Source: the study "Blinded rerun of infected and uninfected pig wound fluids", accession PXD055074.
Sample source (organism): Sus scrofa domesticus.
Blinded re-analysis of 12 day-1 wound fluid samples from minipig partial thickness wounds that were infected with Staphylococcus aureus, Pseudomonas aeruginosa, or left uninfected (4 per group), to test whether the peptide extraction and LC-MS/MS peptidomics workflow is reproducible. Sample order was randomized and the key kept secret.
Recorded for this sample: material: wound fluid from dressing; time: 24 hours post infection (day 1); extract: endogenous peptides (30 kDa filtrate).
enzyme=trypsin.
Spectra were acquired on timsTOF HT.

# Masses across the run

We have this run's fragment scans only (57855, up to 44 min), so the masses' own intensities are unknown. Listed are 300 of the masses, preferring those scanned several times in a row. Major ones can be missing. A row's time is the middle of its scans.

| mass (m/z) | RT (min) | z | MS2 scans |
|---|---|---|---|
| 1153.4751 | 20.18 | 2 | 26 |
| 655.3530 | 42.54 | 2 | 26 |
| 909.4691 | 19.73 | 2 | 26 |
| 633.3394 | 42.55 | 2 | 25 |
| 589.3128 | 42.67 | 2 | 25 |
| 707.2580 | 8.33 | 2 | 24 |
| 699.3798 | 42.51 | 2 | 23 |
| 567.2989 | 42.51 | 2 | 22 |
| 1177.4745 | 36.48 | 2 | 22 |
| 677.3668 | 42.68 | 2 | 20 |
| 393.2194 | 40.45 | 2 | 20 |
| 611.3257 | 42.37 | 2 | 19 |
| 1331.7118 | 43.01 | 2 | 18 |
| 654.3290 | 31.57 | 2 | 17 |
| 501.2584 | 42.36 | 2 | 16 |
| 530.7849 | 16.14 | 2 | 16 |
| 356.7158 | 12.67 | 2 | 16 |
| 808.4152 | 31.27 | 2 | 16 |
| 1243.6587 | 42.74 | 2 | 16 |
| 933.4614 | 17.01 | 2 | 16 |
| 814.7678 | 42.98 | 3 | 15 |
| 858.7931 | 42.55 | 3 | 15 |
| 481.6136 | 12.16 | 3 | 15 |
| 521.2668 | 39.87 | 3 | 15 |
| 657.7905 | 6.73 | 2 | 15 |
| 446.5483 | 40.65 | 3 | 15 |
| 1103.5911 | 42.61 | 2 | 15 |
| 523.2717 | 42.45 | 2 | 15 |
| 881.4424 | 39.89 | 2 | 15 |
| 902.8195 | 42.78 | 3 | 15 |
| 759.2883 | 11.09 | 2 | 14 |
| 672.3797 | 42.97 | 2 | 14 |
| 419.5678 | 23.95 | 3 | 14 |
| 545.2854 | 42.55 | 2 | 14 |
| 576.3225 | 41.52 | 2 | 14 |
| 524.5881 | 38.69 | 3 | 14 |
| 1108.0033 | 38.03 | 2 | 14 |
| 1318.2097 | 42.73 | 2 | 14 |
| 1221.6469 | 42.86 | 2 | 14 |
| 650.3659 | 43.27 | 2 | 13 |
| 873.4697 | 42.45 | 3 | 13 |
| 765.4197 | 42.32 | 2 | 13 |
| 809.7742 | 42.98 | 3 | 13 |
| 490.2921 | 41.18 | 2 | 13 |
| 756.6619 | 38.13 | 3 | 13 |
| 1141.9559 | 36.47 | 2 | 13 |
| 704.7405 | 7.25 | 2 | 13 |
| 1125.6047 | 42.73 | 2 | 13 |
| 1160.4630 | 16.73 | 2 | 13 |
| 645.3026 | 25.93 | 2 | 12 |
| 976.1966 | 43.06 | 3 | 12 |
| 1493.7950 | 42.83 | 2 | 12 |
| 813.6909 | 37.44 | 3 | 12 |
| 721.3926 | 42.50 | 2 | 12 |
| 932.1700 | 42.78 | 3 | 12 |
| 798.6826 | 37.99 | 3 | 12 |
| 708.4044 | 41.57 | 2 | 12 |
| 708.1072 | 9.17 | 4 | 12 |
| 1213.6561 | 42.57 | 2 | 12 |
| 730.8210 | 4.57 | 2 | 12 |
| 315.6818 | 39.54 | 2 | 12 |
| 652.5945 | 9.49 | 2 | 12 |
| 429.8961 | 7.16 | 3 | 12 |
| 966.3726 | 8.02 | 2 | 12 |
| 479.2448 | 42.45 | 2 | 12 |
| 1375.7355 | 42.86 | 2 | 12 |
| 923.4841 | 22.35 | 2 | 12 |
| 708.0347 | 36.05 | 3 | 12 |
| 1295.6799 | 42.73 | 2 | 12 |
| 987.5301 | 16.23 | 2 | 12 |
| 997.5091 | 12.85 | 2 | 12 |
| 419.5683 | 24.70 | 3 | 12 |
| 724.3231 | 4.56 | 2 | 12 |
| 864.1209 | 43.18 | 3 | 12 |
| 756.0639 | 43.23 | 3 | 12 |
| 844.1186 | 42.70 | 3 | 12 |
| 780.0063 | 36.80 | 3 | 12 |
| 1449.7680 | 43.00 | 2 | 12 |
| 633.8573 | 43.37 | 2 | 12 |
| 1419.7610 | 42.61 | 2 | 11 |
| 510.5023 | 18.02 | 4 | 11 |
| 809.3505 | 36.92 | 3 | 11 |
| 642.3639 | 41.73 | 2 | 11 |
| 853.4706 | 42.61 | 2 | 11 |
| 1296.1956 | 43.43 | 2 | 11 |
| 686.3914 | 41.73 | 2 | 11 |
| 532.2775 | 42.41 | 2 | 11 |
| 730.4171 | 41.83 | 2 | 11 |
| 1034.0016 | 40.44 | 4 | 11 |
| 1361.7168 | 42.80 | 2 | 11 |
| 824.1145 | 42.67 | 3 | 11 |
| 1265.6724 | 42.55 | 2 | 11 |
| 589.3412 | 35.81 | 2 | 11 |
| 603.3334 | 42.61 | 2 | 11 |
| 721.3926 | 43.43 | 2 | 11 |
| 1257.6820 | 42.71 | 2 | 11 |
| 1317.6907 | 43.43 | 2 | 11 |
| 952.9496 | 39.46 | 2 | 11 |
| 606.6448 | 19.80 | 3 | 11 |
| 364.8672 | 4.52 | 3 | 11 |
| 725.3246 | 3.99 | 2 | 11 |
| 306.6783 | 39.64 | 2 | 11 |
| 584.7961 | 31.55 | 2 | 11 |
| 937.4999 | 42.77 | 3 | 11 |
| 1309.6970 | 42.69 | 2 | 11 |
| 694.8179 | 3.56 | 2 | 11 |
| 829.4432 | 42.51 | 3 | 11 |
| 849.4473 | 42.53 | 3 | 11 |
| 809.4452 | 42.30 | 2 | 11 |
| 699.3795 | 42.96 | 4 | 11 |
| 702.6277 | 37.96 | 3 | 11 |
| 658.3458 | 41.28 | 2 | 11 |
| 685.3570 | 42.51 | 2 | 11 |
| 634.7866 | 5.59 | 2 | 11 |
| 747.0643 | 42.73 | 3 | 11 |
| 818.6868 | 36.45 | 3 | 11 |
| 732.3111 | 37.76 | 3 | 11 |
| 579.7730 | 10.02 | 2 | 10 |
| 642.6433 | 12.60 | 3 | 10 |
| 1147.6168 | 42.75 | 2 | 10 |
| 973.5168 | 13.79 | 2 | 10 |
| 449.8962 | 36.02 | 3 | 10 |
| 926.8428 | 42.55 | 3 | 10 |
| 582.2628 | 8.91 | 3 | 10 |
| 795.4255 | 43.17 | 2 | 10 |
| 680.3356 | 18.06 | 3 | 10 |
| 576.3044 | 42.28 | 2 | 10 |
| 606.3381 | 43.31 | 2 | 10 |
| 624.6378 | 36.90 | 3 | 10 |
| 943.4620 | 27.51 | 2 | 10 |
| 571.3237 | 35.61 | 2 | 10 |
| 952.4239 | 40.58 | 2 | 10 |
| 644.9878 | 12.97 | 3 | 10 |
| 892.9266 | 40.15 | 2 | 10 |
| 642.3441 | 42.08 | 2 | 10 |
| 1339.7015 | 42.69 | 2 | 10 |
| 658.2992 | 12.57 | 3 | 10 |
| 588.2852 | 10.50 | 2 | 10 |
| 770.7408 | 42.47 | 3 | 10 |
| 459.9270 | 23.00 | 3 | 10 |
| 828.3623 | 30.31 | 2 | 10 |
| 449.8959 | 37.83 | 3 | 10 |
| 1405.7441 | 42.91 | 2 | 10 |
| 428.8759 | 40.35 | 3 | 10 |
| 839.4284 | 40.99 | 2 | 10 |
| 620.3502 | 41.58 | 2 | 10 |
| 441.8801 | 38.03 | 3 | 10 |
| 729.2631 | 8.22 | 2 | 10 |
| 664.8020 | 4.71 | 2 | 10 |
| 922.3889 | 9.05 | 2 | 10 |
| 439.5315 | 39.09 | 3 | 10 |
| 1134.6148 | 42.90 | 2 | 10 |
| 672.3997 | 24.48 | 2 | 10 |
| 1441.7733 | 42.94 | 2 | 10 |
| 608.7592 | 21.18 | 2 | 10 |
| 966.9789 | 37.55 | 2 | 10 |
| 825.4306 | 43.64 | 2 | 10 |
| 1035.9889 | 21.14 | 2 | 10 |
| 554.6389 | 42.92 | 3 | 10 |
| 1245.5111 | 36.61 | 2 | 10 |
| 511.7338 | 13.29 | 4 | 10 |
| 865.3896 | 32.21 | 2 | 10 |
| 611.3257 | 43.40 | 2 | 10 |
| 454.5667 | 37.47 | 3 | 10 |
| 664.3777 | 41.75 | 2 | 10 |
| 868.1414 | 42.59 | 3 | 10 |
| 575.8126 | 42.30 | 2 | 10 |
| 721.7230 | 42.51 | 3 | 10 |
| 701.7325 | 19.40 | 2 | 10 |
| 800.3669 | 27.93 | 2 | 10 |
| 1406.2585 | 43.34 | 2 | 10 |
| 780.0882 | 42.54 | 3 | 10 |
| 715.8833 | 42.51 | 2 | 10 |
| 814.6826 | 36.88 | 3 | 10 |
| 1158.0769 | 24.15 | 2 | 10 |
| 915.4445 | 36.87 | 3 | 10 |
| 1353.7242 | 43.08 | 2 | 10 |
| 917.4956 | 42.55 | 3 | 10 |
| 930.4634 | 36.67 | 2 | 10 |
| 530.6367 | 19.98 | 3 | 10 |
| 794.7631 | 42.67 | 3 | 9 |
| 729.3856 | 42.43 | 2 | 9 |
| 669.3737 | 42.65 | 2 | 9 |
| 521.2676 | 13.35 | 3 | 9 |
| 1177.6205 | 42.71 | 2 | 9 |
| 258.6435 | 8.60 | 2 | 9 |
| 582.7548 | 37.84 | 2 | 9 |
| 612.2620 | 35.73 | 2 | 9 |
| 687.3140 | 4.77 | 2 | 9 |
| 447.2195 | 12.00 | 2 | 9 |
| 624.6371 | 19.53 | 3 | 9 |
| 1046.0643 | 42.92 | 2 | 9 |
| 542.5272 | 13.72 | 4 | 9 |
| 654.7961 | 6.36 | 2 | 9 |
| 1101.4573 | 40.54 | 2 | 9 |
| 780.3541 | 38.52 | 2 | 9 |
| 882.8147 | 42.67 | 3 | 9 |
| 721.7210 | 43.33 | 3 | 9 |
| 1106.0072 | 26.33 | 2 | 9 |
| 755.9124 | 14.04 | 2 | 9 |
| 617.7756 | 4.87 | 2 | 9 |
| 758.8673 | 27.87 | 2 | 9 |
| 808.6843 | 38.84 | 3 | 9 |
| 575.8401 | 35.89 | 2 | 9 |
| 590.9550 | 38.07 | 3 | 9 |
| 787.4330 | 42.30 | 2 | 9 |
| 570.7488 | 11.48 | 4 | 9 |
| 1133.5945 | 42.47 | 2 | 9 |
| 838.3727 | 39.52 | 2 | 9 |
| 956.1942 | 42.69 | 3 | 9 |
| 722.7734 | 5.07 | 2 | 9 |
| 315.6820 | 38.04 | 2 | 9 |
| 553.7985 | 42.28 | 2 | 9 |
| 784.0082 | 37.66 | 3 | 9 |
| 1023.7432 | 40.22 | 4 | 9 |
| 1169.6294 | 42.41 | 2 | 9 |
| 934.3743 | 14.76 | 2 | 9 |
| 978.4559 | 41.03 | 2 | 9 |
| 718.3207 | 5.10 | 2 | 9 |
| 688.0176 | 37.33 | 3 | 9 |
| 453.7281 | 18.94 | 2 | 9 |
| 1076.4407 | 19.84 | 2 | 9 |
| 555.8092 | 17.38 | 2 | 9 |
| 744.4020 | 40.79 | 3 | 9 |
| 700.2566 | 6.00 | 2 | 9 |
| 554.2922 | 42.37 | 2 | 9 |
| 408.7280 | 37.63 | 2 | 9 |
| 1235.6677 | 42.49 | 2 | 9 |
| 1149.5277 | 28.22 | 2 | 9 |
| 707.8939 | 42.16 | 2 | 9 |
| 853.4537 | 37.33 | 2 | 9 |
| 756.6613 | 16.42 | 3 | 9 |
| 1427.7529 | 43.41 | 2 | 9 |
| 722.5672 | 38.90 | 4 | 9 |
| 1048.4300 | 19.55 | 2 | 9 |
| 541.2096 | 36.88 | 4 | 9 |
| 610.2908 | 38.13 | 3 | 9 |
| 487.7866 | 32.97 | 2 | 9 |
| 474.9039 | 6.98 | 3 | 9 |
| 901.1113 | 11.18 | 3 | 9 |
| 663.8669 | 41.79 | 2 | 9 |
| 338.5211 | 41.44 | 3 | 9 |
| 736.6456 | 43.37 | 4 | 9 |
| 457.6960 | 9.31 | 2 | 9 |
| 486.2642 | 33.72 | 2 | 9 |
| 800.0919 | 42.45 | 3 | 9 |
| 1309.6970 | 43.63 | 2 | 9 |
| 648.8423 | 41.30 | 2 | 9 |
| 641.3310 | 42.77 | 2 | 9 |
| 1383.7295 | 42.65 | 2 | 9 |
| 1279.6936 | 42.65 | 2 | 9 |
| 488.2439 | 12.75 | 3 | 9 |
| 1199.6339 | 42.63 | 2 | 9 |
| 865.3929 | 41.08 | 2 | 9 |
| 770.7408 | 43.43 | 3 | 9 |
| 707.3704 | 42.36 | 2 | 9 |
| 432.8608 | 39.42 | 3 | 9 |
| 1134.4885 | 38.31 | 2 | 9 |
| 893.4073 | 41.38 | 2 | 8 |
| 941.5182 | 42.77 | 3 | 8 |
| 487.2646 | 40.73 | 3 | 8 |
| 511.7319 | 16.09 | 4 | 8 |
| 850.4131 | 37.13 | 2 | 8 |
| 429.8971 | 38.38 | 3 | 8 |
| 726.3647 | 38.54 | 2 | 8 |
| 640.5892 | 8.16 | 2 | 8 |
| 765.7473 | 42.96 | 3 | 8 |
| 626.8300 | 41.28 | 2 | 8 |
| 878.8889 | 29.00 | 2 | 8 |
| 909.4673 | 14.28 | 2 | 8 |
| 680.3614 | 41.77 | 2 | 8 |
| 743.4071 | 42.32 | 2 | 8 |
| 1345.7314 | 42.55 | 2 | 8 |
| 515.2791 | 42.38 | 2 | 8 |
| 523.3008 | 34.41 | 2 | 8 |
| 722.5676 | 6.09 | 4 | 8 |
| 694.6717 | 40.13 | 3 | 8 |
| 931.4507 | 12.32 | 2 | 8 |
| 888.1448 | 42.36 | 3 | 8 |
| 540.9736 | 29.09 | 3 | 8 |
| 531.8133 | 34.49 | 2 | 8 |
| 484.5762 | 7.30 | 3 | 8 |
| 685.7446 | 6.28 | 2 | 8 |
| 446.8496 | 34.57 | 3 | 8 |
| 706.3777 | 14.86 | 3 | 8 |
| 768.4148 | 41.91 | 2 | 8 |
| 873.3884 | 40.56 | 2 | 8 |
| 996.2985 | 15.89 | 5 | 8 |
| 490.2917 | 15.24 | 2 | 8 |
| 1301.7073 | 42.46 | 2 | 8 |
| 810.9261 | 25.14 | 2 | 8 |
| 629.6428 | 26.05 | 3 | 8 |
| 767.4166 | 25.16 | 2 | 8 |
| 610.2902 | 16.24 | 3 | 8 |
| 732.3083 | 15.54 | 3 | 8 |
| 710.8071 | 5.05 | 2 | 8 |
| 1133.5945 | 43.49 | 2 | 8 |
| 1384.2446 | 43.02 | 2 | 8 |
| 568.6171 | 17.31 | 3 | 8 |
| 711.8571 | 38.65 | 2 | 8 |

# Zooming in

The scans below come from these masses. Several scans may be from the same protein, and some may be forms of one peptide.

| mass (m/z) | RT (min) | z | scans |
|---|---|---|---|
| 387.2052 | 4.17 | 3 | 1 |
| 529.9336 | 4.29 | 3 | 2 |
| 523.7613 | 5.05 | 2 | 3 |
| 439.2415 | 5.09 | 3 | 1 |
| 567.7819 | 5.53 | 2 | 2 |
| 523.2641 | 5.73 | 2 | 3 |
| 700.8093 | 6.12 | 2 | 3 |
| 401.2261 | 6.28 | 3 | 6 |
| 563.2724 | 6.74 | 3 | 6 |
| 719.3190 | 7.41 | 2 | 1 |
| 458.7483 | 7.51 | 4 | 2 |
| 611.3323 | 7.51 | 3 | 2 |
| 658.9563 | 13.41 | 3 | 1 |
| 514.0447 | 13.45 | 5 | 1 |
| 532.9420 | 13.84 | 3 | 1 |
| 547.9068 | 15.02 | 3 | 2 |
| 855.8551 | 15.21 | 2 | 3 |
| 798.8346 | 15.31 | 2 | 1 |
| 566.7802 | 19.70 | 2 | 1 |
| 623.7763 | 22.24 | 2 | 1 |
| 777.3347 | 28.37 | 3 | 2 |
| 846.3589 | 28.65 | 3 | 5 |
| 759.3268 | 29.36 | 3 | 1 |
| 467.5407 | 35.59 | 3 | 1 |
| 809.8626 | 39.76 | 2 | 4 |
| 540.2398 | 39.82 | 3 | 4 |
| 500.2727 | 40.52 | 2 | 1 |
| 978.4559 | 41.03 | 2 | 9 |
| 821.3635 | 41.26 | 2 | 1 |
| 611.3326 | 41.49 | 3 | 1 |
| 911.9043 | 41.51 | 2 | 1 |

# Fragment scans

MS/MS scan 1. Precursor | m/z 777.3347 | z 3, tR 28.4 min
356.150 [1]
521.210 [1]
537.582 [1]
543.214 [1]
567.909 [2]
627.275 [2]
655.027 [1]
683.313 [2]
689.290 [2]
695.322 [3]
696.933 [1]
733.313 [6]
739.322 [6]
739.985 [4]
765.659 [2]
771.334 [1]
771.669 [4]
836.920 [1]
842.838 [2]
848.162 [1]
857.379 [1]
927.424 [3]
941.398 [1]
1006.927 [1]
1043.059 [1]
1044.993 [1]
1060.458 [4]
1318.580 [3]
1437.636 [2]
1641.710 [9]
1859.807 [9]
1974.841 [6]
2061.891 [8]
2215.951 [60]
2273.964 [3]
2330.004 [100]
Best candidate: GGPGSDFAGFFHPDGPEYSSSSK (65%)
From: Fibrinogen alpha chain (A0A8D0SKY3), if the peptide is right
Peaks accounted for: 2330.004 precursor | 2215.951 y21 | 1859.807 y17 | 1641.710 y15 | 2061.891 y19 | 1974.841 y18 | 739.322 y21+++ | 771.669 precursor-NH3+++ | 689.290 b8 | 1437.636 y13 | 356.150 b5 | 771.334 precursor-H2O+++

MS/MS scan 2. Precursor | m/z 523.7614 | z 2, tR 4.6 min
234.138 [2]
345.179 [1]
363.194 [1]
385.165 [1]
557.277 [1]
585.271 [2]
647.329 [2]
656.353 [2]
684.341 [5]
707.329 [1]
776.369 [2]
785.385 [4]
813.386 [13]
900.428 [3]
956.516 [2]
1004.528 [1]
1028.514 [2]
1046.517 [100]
Best candidate: NREGGAVESK (99%)
From: Fibrinogen alpha chain (A0A8D0SKY3)
Peaks accounted for: 1046.517 precursor | 813.386 b8 | 684.341 b7 | 785.385 a8 | 900.428 b9 | 647.329 y7 | 776.369 y8 | 585.271 b6 | 557.277 a6 | 363.194 y3 | 345.179 y3-H2O

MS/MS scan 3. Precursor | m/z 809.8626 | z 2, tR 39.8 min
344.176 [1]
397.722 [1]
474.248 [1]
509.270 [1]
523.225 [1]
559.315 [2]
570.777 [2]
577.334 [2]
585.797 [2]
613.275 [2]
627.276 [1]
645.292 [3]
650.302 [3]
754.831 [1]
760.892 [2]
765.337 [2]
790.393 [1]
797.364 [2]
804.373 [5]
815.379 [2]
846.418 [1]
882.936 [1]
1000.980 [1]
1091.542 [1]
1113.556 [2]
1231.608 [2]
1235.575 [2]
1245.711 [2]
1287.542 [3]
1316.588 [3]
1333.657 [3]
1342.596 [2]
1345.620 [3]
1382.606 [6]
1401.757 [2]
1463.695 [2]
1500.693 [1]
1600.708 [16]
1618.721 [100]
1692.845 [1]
Best candidate: EFDGKTHPGGPGSDFA (75%)
From: Fibrinogen alpha chain (A0A8D0SKY3), if the peptide is right
Peaks accounted for: 1618.721 precursor | 1382.606 b14 | 1342.596 y14 | 815.379 b7 | 765.337 b15++ | 797.364 b7-H2O

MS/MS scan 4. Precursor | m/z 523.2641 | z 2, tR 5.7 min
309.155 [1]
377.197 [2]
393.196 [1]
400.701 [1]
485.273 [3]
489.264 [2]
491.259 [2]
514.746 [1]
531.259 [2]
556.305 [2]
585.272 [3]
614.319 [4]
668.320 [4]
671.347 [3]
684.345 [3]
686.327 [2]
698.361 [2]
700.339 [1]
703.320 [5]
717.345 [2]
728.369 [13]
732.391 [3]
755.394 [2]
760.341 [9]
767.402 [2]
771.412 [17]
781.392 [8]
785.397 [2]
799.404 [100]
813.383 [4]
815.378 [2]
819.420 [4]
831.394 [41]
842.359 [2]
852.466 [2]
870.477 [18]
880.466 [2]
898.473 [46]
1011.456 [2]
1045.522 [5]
Best candidate: TINREGGAVE (99%)
From: Fibrinogen alpha chain (A0A8D0SKY3)
Peaks accounted for: 799.404 b8 | 898.473 b9 | 831.394 y8 | 870.477 a9 | 771.412 a8 | 728.369 b7 | 781.392 b8-H2O | 1045.522 precursor | 813.383 y8-H2O | 614.319 b5 | 671.347 b6 | 717.345 y7 | 880.466 b9-H2O

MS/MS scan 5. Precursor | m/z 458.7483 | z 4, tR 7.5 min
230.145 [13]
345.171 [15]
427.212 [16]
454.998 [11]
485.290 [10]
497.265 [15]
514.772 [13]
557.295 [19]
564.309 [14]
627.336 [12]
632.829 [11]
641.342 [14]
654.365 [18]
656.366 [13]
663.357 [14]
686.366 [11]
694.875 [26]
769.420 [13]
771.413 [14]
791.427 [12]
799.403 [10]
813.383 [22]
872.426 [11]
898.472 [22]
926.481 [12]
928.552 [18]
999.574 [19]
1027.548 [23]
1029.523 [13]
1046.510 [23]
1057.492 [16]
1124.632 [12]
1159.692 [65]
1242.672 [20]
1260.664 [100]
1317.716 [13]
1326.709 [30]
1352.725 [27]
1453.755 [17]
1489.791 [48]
Best candidate: QTITKTINREGGAVESK (90%)
From: Fibrinogen alpha chain (A0A8D0SKY3)
Peaks accounted for: 1260.664 y12 | 1489.791 y14 | 1352.725 b13-H2O | 694.875 y13++ | 1046.510 y10 | 1242.672 b11 | 427.212 b4-NH3 | 497.265 y14+++ | 345.171 y3-H2O | 641.342 b12-H2O++ | 656.366 b6-NH3 | 791.427 b15-NH3++ | 686.366 y13-NH3++

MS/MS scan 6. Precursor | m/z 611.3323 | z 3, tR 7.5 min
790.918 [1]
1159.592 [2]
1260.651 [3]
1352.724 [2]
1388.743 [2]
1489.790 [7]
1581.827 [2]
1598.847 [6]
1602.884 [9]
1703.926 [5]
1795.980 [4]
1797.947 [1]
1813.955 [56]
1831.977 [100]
Best candidate: QTITKTINREGGAVESK (90%)
From: Fibrinogen alpha chain (A0A8D0SKY3)
Peaks accounted for: 1831.977 precursor | 1602.884 y15 | 1489.790 y14 | 1598.847 b15 | 1703.926 y16 | 1260.651 y12 | 1388.743 y13 | 1581.827 b15-NH3 | 1159.592 y11 | 1352.724 b13-H2O | 790.918 b15-H2O++

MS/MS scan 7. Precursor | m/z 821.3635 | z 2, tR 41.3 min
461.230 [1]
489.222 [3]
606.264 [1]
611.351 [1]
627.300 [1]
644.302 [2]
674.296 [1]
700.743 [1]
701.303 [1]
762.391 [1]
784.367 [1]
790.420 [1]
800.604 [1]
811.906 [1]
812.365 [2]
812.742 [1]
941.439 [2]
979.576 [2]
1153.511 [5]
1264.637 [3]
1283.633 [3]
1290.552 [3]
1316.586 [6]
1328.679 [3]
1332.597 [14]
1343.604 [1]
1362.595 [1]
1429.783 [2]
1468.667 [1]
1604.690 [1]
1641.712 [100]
Best candidate: GFFHPDGPEYSSSSK (60%)
From: Fibrinogen alpha chain (A0A8D0SKY3), if the peptide is right
Peaks accounted for: 1641.712 precursor | 1153.511 y11 | 1290.552 y12 | 489.222 b4 | 812.365 precursor-H2O++ | 941.439 y9 | 461.230 a4 | 701.303 b6

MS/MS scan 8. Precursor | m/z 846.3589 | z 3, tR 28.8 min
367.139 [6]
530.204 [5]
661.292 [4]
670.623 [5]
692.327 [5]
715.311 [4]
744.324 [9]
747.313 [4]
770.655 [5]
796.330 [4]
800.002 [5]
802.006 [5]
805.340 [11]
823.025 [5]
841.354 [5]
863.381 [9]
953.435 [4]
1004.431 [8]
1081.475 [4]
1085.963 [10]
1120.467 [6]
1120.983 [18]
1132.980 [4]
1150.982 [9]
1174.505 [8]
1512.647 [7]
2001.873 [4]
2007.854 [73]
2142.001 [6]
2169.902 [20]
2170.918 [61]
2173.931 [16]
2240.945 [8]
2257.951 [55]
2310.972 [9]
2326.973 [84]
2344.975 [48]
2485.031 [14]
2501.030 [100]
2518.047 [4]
Best candidate: THPGGPGSDFAGFFHPDGPEYSSSS (30%)
From: Fibrinogen alpha chain (A0A8D0SKY3), if the peptide is right
Peaks accounted for: 2326.973 b23-H2O | 2007.854 b20 | 2170.918 b21 | 2257.951 b22 | 2344.975 b23 | 1085.963 b21++ | 1004.431 b20++ | 1512.647 b15 | 1120.467 b22-H2O++ | 530.204 y5 | 1081.475 b12

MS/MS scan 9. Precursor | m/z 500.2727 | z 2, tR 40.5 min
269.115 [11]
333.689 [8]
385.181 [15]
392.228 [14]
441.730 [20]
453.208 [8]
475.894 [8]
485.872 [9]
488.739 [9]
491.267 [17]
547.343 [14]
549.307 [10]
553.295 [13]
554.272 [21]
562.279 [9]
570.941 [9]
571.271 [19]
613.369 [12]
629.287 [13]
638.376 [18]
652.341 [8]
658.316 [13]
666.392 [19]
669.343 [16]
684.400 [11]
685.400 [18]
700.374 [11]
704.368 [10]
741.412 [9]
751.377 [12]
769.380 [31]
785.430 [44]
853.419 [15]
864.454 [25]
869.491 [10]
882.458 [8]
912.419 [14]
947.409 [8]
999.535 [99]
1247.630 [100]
Best candidate: SEVHTSKLV (99%)
From: Fibrinogen alpha chain (A0A8D0SKY3)
Peaks accounted for: 999.535 precursor | 769.380 b7 | 864.454 b8-H2O | 441.730 b8++ | 666.392 y6-H2O | 491.267 precursor-H2O++ | 547.343 y5 | 751.377 b7-H2O | 684.400 y6 | 882.458 b8 | 453.208 b4

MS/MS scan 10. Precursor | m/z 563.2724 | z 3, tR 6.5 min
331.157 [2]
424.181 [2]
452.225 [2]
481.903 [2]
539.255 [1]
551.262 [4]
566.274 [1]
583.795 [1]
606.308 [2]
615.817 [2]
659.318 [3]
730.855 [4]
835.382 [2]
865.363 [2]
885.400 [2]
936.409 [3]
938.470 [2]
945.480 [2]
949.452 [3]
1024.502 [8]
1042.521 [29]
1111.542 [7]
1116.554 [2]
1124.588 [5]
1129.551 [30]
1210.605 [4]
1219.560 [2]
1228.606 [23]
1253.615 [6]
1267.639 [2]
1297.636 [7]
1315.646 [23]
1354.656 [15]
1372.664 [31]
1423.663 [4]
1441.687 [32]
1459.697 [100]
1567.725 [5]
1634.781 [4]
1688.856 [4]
Best candidate: EVSGSVSPGTKSEVHTS (99%)
From: Fibrinogen alpha chain (A0A8D0SKY3)
Peaks accounted for: 1459.697 y15 | 1441.687 y15-H2O | 1372.664 y14 | 1129.551 y11 | 1042.521 y10 | 1228.606 y12 | 1315.646 y13 | 1354.656 y14-H2O | 1024.502 y10-H2O | 1297.636 y13-H2O | 1111.542 y11-H2O | 1210.605 y12-H2O | 945.480 y9 | 1116.554 b12 | 606.308 y12-NH3++

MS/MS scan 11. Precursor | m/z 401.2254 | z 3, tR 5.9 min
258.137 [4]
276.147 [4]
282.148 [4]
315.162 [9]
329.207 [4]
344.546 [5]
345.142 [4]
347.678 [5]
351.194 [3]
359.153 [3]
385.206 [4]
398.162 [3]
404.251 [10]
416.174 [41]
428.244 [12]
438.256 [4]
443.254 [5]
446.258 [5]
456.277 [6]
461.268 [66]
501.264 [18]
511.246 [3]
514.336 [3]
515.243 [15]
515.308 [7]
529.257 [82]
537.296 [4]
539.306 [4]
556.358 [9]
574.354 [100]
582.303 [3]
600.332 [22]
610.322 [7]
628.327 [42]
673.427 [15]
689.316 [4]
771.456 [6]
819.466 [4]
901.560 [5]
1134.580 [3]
Best candidate: GDKDIVIGKEK (99%)
From: Fibrinogen alpha chain (A0A8D0SKY3)
Peaks accounted for: 574.354 y5 | 529.257 b5 | 461.268 y4 | 628.327 b6 | 416.174 b4 | 600.332 a6 | 501.264 a5 | 673.427 y6 | 404.251 y3 | 315.162 internal-GKE | 610.322 b6-H2O | 456.277 internal-KDIV | 443.254 y4-H2O | 511.246 b5-H2O | 398.162 b4-H2O | 359.153 internal-DKD

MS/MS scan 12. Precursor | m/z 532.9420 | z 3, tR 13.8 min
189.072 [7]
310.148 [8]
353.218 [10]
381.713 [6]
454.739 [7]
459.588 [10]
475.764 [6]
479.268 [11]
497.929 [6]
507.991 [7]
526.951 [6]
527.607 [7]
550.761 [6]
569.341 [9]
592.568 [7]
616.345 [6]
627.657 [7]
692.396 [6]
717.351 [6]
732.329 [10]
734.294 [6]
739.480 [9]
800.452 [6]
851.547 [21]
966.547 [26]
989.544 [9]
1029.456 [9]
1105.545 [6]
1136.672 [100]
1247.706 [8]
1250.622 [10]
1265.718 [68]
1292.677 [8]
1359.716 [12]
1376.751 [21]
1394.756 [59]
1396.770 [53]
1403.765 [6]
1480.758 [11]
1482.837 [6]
Best candidate: not identified

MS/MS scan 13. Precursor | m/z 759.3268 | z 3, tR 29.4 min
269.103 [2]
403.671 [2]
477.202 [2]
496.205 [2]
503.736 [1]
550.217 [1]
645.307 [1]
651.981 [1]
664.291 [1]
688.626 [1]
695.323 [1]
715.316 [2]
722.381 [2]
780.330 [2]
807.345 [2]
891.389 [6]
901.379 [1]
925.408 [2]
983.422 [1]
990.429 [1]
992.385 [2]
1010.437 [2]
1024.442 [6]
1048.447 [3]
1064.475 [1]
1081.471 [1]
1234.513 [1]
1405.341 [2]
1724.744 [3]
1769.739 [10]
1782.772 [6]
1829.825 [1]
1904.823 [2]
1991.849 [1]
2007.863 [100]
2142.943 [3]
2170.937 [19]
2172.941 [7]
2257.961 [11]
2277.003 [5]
Best candidate: THPGGPGSDFAGFFHPDGPEYS (90%)
From: Fibrinogen alpha chain (A0A8D0SKY3)
Peaks accounted for: 2007.863 b20 | 2170.937 b21 | 1024.442 b11 | 891.389 b18++ | 2142.943 a21 | 1724.744 b17 | 1048.447 y9 | 477.202 b10++ | 1010.437 y20-H2O++ | 496.205 internal-PDGPE | 403.671 b9++ | 901.379 y8 | 1081.471 b12 | 1234.513 y11-H2O

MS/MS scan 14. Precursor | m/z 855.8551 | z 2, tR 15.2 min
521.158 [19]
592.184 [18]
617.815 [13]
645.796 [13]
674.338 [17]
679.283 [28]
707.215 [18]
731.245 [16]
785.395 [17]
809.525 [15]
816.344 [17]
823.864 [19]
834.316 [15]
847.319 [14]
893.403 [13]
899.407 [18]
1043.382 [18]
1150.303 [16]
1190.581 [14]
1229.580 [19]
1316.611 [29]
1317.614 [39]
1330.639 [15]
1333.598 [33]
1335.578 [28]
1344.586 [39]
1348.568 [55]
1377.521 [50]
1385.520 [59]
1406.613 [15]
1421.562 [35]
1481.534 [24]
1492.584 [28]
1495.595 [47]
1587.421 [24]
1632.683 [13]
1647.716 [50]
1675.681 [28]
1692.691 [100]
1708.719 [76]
Best candidate: M[+15.9949]EDEADSEEGLDLKGG (45%)
From: Fibrinogen alpha chain (A0A8D0SKY3), if the peptide is right
Peaks accounted for: 521.158 b4 | 592.184 b5 | 707.215 b6

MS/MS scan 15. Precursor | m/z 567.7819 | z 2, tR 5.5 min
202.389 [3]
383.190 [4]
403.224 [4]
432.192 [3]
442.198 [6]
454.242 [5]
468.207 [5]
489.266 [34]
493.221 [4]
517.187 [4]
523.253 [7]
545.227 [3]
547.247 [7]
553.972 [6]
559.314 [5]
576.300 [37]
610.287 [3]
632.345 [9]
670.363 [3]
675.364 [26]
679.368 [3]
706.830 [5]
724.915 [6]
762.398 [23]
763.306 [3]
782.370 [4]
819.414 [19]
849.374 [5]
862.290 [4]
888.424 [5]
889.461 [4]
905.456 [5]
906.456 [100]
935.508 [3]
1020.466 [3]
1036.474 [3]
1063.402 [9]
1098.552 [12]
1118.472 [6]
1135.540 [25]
Against scan 10, the neutral mass is about 553.25 Da lighter. Shifted by that mass: scan 10's y10 to 489.266 (y5 here), y11 to 576.300 (y6 here), y12 to 675.364 (y7 here), y13 to 762.398 (y8 here), y14 to 819.414 (y9 here).
Best candidate: EVSGSVSPGTKS (99%)
From: Fibrinogen alpha chain (A0A8D0SKY3)
Peaks accounted for: 906.456 y10 | 576.300 y6 | 489.266 y5 | 675.364 y7 | 762.398 y8 | 819.414 y9 | 442.198 b5-H2O | 782.370 b9-H2O

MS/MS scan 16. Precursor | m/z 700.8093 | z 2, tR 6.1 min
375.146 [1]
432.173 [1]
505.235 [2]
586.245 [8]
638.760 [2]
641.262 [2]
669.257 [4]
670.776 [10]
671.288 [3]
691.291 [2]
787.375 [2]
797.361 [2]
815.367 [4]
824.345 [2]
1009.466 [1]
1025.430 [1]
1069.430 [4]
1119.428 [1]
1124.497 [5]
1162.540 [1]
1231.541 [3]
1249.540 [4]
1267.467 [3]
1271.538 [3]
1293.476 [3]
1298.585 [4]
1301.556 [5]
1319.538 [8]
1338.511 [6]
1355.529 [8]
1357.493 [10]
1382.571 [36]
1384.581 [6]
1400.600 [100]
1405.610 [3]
Best candidate: EFDGKTHPGGPGSD (90%)
From: Fibrinogen alpha chain (A0A8D0SKY3)
Peaks accounted for: 1400.600 precursor | 586.245 y7 | 1124.497 y12 | 1249.540 b13-H2O | 815.367 b7 | 797.361 b7-H2O | 505.235 y11++ | 824.345 y9 | 787.375 a7 | 375.146 y4 | 1009.466 y11 | 1162.540 b12-H2O | 432.173 y5

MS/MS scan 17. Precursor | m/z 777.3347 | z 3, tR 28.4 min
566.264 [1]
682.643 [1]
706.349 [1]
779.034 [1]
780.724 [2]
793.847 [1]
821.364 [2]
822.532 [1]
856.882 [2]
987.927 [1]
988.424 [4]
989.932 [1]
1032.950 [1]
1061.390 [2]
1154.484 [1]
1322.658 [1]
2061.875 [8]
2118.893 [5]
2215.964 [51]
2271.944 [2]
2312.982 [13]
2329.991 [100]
Best candidate: GGPGSDFAGFFHPDGPEYSSSSK (90%)
From: Fibrinogen alpha chain (A0A8D0SKY3)
Peaks accounted for: 2329.991 precursor | 2215.964 y21 | 2061.875 y19 | 2118.893 y20 | 856.882 y16++ | 821.364 y15++ | 987.927 y18++

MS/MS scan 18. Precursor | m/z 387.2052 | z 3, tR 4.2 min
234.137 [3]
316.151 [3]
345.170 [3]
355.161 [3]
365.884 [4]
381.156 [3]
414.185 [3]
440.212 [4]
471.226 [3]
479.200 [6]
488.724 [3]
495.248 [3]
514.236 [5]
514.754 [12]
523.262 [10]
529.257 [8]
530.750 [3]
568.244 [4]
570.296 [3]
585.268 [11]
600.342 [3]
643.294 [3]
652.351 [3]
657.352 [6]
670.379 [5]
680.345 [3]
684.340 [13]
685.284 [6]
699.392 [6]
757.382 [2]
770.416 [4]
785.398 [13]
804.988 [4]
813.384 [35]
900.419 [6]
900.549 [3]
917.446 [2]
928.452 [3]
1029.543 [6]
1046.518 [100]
Best candidate: no peptide assigned

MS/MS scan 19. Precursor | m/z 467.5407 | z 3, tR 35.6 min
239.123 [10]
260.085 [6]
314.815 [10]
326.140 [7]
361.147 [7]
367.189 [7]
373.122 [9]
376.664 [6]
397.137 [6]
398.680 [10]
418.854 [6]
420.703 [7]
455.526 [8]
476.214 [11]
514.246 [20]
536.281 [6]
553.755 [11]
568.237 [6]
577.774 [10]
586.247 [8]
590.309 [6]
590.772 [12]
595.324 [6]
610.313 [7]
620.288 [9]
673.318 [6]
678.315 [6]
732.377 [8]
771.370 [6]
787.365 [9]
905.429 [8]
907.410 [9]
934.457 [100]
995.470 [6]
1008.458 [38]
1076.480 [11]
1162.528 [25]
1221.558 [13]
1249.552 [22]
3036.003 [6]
Best candidate: EFDGKTHPGGPGSD (60%)
From: Fibrinogen alpha chain (A0A8D0SKY3), if the peptide is right
Peaks accounted for: 1008.458 b10-H2O | 1162.528 b12-H2O | 1249.552 b13-H2O | 590.772 b12++ | 553.755 b11-NH3++ | 476.214 b9-H2O++ | 586.247 y7 | 568.237 y7-H2O | 678.315 b6 | 260.085 y3-H2O

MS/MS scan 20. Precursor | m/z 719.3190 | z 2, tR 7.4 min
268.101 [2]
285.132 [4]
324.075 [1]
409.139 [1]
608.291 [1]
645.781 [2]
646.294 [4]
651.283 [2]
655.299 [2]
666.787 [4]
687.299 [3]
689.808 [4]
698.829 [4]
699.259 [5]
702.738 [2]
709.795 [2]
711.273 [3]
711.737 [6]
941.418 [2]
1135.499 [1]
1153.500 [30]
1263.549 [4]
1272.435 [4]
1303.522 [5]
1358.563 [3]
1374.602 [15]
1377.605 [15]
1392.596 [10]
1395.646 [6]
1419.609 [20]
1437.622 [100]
Best candidate: FHPDGPEYSSSSK (85%)
From: Fibrinogen alpha chain (A0A8D0SKY3)
Peaks accounted for: 1437.622 precursor | 1153.500 y11 | 285.132 b2 | 645.781 y12++ | 651.283 b6 | 941.418 y9 | 1135.499 y11-H2O

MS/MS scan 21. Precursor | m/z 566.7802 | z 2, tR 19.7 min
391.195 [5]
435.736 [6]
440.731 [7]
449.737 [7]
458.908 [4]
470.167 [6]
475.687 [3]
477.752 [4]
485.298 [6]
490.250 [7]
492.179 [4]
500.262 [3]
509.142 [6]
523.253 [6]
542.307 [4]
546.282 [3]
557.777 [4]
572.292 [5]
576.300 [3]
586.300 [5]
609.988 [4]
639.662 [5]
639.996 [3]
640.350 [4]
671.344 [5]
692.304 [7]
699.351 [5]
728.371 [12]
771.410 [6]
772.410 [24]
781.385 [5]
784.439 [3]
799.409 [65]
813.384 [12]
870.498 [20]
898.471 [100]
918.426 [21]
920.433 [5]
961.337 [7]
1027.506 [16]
Against scan 4, the neutral mass is about 87.03 Da heavier. The peaks in common include scan 4's b6, b7, b8 and b9. Shifted by that mass: that scan's y8 to 918.426 (y9 here).
Best candidate: TINREGGAVES (99%)
From: Fibrinogen alpha chain (A0A8D0SKY3)
Peaks accounted for: 898.471 b9 | 799.409 b8 | 918.426 y9 | 1027.506 b10 | 728.371 b7 | 449.737 b9++ | 440.731 b9-H2O++ | 771.410 a8 | 671.344 b6 | 781.385 b8-H2O | 391.195 b8-H2O++ | 557.777 precursor-H2O++

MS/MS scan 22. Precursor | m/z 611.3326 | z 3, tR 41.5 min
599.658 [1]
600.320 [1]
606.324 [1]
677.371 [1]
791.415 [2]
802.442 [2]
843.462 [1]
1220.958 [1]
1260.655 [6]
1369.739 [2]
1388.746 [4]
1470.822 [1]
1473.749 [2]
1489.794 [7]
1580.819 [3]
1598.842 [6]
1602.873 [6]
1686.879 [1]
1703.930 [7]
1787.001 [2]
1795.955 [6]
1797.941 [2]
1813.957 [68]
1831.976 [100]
The same precursor as scan 6, but 34 min later. Shared peaks include scan 6's b15, y12, y13, y14, y15 and y16.
Best candidate: QTITKTINREGGAVESK (90%)
From: Fibrinogen alpha chain (A0A8D0SKY3)
Peaks accounted for: 1831.976 precursor | 1489.794 y14 | 1703.930 y16 | 1260.655 y12 | 1598.842 b15 | 1602.873 y15 | 1388.746 y13 | 1580.819 b15-H2O | 791.415 b15-NH3++ | 1686.879 y16-NH3 | 843.462 y16-H2O++

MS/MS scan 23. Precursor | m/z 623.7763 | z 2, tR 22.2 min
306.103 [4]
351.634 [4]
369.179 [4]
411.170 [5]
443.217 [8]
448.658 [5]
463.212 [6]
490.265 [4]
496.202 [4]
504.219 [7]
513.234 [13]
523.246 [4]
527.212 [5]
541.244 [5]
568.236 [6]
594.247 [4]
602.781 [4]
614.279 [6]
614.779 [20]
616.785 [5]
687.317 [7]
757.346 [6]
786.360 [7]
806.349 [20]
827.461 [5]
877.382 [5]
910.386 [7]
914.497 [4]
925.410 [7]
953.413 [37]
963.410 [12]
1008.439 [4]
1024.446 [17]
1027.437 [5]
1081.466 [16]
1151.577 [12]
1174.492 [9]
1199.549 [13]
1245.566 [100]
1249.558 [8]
Best candidate: THPGGPGSDFAGF (80%)
From: Fibrinogen alpha chain (A0A8D0SKY3), if the peptide is right
Peaks accounted for: 953.413 b10 | 806.349 b9 | 614.779 precursor-H2O++ | 1024.446 b11 | 1081.466 b12 | 925.410 a10 | 541.244 b12++ | 1008.439 y11

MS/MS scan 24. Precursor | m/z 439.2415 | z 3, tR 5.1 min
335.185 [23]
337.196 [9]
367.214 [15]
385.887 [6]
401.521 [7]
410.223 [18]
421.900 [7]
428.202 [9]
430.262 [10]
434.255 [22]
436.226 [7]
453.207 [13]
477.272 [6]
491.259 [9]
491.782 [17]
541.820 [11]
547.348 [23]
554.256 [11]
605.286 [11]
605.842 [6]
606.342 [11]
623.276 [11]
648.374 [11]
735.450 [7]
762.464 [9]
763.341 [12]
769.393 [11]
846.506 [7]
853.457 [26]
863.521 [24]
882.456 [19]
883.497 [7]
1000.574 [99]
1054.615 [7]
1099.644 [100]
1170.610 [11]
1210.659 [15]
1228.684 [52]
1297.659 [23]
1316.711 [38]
Relative to scan 9, this peptide measures about 316.17 Da heavier. Shared peaks include that scan's b4, b7 and b8. Shifted by that mass: scan 9's y5 to 863.521 (y8 here), y6 to 1000.574 (y9 here).
Best candidate: SEVHTSKLVTSK (99%)
From: Fibrinogen alpha chain (A0A8D0SKY3)
Peaks accounted for: 1099.644 y10 | 1000.574 y9 | 1228.684 y11 | 863.521 y8 | 547.348 y5 | 434.255 y4 | 882.456 b8 | 491.782 y9-H2O++ | 1210.659 y11-H2O | 453.207 b4 | 769.393 b7 | 606.342 y11-NH3++ | 541.820 y10-NH3++ | 554.256 b5 | 623.276 b6-H2O | 430.262 internal-TSKL | 762.464 y7 | 846.506 y8-NH3 | 605.842 y11-H2O++

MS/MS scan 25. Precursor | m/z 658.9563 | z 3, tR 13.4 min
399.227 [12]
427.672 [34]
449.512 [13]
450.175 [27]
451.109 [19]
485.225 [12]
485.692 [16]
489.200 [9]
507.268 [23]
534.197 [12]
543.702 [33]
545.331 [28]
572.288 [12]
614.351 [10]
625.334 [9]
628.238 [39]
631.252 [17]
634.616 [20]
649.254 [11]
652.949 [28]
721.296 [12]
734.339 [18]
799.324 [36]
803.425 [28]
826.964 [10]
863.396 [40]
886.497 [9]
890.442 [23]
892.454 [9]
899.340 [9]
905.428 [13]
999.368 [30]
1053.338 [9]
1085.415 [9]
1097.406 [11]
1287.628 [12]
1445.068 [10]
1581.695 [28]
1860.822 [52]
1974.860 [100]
Best candidate: SYKM[+15.9949]EDEADSEEGLDLK (90%)
From: Fibrinogen alpha chain (A0A8D0SKY3)
Peaks accounted for: 803.425 y7 | 545.331 y5 | 652.949 precursor-H2O+++ | 450.175 b7++ | 890.442 y8 | 485.692 b8++ | 534.197 b9-H2O++ | 899.340 b7 | 1085.415 b9

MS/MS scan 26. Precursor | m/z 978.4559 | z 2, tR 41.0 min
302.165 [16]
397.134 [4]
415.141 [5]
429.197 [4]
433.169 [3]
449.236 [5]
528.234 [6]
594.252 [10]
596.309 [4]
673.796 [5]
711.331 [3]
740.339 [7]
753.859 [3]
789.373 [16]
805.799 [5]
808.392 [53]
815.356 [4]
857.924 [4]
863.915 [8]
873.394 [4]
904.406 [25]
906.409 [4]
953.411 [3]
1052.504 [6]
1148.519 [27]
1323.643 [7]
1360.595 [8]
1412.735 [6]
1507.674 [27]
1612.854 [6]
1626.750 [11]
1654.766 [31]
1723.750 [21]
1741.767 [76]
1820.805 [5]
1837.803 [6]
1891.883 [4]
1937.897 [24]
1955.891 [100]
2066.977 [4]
Best candidate: DETSLSRDPFPDFFSPV (99%)
From: Fibrinogen alpha chain (A0A8D0SKY3)
Peaks accounted for: 1955.891 precursor | 1741.767 b15 | 808.392 y7 | 1654.766 b14 | 1507.674 b13 | 1148.519 b10 | 904.406 b8 | 1723.750 b15-H2O | 302.165 y3 | 789.373 b7 | 1626.750 a14 | 594.252 internal-PDFFS | 1360.595 b12 | 1323.643 y11 | 1052.504 y9 | 528.234 b5-H2O | 415.141 b4-H2O | 449.236 y4 | 1820.805 b16-H2O | 596.309 y5 | 711.331 y6 | 753.859 y13-NH3++

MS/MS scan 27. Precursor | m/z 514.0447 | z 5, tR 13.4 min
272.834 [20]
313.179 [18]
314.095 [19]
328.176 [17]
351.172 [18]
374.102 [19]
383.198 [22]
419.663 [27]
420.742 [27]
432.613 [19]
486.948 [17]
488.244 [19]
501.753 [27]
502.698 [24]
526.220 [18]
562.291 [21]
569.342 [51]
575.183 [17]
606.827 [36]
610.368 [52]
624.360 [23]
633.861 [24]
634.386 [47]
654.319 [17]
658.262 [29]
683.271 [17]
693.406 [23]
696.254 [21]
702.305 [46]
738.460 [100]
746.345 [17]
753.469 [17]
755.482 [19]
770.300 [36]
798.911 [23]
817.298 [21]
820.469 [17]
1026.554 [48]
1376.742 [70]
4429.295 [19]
Best candidate: SYKM[+15.9949]EDEADSEEGLDLKGGHVIK (60%)
From: Fibrinogen alpha chain (A0A8D0SKY3), if the peptide is right
Peaks accounted for: 738.460 y7 | 1376.742 y13-H2O | 610.368 y6 | 770.300 b6 | 798.911 y15++ | 624.360 y12-H2O++

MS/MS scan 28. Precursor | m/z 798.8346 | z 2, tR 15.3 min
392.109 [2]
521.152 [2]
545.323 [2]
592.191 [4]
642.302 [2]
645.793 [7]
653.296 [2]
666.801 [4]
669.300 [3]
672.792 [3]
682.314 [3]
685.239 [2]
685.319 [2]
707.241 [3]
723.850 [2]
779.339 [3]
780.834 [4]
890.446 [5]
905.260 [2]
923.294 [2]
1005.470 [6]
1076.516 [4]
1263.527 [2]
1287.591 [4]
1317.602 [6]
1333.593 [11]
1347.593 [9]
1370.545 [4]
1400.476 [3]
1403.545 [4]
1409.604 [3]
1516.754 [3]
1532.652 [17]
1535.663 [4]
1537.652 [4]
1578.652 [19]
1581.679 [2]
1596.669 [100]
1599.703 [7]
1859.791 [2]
Against scan 25, this peptide measures about 378.19 Da lighter. The peaks in common include scan 25's y5 and y8. Moved by the same mass: scan 25's b7 to 521.152 (b4 here).
Best candidate: M[+15.9949]EDEADSEEGLDLK (90%)
From: Fibrinogen alpha chain (A0A8D0SKY3)
Peaks accounted for: 1005.470 y9 | 890.446 y8 | 1076.516 y10 | 592.191 b5 | 392.109 b3 | 923.294 b8 | 545.323 y5 | 521.152 b4

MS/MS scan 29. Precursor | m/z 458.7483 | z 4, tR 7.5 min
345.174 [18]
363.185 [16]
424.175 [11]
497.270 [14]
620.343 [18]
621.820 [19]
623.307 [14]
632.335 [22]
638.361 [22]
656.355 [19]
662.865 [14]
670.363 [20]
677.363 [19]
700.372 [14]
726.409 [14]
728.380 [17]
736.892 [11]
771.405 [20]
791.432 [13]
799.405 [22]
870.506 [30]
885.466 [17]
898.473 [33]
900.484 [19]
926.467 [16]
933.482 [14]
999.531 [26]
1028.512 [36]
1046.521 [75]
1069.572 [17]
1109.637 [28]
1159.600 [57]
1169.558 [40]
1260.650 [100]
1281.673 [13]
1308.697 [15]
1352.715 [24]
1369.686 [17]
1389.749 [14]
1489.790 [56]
Same precursor as scan 5 and at about the same time. Recurring here: that scan's y10, y12, y14 and y14+++.
Best candidate: QTITKTINREGGAVESK (90%)
From: Fibrinogen alpha chain (A0A8D0SKY3)
Peaks accounted for: 1260.650 y12 | 1046.521 y10 | 1159.600 y11 | 1489.790 y14 | 1028.512 y10-H2O | 1352.715 b13-H2O | 677.363 b13-NH3++ | 621.820 y12-H2O++ | 656.355 b6-NH3 | 345.174 y3-H2O | 363.185 y3 | 497.270 y14+++ | 726.409 b14-H2O++ | 1281.673 b12-H2O | 736.892 y14-NH3++

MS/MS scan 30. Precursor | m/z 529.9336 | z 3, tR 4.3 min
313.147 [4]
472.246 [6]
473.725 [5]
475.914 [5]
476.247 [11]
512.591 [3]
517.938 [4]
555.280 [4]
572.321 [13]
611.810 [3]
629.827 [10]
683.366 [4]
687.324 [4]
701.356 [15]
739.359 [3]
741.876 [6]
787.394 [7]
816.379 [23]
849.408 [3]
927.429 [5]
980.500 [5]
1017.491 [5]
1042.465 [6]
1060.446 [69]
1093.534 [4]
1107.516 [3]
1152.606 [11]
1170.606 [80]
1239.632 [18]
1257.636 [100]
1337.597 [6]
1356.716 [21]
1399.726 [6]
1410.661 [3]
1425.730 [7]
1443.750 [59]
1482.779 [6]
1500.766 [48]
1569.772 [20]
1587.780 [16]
Best candidate: SGSVSPGTKSEVHTSK (99%)
From: Fibrinogen alpha chain (A0A8D0SKY3)
Peaks accounted for: 1257.636 y12 | 1170.606 y11 | 1443.750 y14 | 1500.766 y15 | 1356.716 y13 | 1239.632 y12-H2O | 1152.606 y11-H2O | 1425.730 y14-H2O | 787.394 y7 | 1482.779 y15-H2O | 472.246 y4 | 741.876 y15-H2O++ | 1017.491 b11 | 313.147 b4-H2O

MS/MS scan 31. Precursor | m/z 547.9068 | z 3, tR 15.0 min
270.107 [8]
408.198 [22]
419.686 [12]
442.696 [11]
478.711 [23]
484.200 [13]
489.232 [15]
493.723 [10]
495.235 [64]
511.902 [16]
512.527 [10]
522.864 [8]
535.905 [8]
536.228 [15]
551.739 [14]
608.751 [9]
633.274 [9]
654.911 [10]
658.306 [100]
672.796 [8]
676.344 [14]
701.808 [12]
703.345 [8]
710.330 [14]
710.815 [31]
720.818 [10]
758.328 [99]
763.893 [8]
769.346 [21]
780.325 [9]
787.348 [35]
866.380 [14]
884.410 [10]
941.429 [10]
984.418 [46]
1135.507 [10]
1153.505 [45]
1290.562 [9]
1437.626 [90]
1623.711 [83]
Best candidate: GFFHPDGPEYSSSSK (99%)
From: Fibrinogen alpha chain (A0A8D0SKY3)
Peaks accounted for: 658.306 y6 | 758.328 b7 | 1437.626 y13 | 495.235 y5 | 984.418 b9 | 1153.505 y11 | 787.348 y7 | 710.815 y13-NH3++ | 769.346 y7-H2O | 489.232 b4 | 866.380 y8-H2O | 442.696 y8++ | 1135.507 y11-H2O | 941.429 y9 | 884.410 y8 | 1290.562 y12 | 608.751 b11-H2O++ | 270.107 internal-PDG

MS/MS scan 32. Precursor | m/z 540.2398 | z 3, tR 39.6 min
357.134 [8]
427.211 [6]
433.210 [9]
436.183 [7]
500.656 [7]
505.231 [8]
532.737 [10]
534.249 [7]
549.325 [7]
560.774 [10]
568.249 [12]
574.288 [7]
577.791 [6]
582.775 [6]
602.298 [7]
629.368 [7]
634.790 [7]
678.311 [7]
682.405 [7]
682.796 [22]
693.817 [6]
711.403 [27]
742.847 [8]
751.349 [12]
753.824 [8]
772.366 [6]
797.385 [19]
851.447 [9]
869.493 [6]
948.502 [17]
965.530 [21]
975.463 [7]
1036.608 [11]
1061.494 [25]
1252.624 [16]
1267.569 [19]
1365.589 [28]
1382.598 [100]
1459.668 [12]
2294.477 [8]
Best candidate: unidentified

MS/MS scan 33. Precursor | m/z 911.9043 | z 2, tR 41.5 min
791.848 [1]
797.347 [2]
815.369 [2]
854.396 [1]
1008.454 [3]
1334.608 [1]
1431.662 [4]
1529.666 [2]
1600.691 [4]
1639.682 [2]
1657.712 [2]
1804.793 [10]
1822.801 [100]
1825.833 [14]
Relative to scan 16, this peptide measures about 422.19 Da heavier. The peaks in common include that scan's b7. Shifted by that mass: that scan's y4 to 797.347 (y8 here), y7 to 1008.454 (y11 here), y11 to 1431.662 (y15 here).
Best candidate: EFDGKTHPGGPGSDFAGF (90%)
From: Fibrinogen alpha chain (A0A8D0SKY3)
Peaks accounted for: 1822.801 precursor | 1600.691 b16 | 1431.662 y15 | 1008.454 y11 | 1529.666 b15 | 815.369 b7 | 797.347 y8 | 1657.712 b17 | 791.848 b16-H2O++

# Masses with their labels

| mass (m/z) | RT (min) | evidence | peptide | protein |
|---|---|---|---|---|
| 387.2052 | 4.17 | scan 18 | unknown | - |
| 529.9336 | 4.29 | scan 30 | SGSVSPGTKSEVHTSK | Fibrinogen alpha chain (A0A8D0SKY3) |
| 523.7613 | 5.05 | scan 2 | NREGGAVESK | Fibrinogen alpha chain (A0A8D0SKY3) |
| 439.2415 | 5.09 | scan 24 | SEVHTSKLVTSK | Fibrinogen alpha chain (A0A8D0SKY3) |
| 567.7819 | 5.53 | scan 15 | EVSGSVSPGTKS | Fibrinogen alpha chain (A0A8D0SKY3) |
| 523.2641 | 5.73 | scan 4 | TINREGGAVE | Fibrinogen alpha chain (A0A8D0SKY3) |
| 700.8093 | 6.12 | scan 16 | EFDGKTHPGGPGSD | Fibrinogen alpha chain (A0A8D0SKY3) |
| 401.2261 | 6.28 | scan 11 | GDKDIVIGKEK | Fibrinogen alpha chain (A0A8D0SKY3) |
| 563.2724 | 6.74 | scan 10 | EVSGSVSPGTKSEVHTS | Fibrinogen alpha chain (A0A8D0SKY3) |
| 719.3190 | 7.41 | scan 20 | FHPDGPEYSSSSK | Fibrinogen alpha chain (A0A8D0SKY3) |
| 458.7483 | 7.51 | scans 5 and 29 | QTITKTINREGGAVESK | Fibrinogen alpha chain (A0A8D0SKY3) |
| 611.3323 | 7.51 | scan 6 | QTITKTINREGGAVESK | Fibrinogen alpha chain (A0A8D0SKY3) |
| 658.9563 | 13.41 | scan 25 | SYKM[+15.9949]EDEADSEEGLDLK | Fibrinogen alpha chain (A0A8D0SKY3) |
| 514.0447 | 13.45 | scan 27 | SYKM[+15.9949]EDEADSEEGLDLKGGHVIK (uncertain) | Fibrinogen alpha chain (A0A8D0SKY3), if the peptide is right |
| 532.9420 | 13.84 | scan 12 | unknown | - |
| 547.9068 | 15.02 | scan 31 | GFFHPDGPEYSSSSK | Fibrinogen alpha chain (A0A8D0SKY3) |
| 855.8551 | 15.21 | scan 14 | M[+15.9949]EDEADSEEGLDLKGG (only a guess) | Fibrinogen alpha chain (A0A8D0SKY3), if the peptide is right |
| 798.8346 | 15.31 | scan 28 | M[+15.9949]EDEADSEEGLDLK | Fibrinogen alpha chain (A0A8D0SKY3) |
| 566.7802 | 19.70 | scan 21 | TINREGGAVES | Fibrinogen alpha chain (A0A8D0SKY3) |
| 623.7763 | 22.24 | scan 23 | THPGGPGSDFAGF (uncertain) | Fibrinogen alpha chain (A0A8D0SKY3), if the peptide is right |
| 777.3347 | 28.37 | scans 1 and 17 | GGPGSDFAGFFHPDGPEYSSSSK | Fibrinogen alpha chain (A0A8D0SKY3) |
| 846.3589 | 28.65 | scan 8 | THPGGPGSDFAGFFHPDGPEYSSSS (only a guess) | Fibrinogen alpha chain (A0A8D0SKY3), if the peptide is right |
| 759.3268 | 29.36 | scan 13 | THPGGPGSDFAGFFHPDGPEYS | Fibrinogen alpha chain (A0A8D0SKY3) |
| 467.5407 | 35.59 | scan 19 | EFDGKTHPGGPGSD (uncertain) | Fibrinogen alpha chain (A0A8D0SKY3), if the peptide is right |
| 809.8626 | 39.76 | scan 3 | EFDGKTHPGGPGSDFA (uncertain) | Fibrinogen alpha chain (A0A8D0SKY3), if the peptide is right |
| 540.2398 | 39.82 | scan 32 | unknown | - |
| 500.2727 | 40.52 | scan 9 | SEVHTSKLV | Fibrinogen alpha chain (A0A8D0SKY3) |
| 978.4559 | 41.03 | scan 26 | DETSLSRDPFPDFFSPV | Fibrinogen alpha chain (A0A8D0SKY3) |
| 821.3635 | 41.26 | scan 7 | GFFHPDGPEYSSSSK (uncertain) | Fibrinogen alpha chain (A0A8D0SKY3), if the peptide is right |
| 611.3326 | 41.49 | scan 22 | QTITKTINREGGAVESK | Fibrinogen alpha chain (A0A8D0SKY3) |
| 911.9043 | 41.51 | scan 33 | EFDGKTHPGGPGSDFAGF | Fibrinogen alpha chain (A0A8D0SKY3) |

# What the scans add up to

- Scans 2, 4, 5, 6, 9, 10, 11, 13, 15, 16, 17, 20, 21, 22, 24, 25, 26, 28, 29, 30, 31 and 33: 19 peptides of Fibrinogen alpha chain (A0A8D0SKY3). These scans cover residues 436-469, 538-554, 557-587 and 594-627 of its 879 residues. Scans 1, 3, 7, 8, 14, 19, 23 and 27 may belong here too.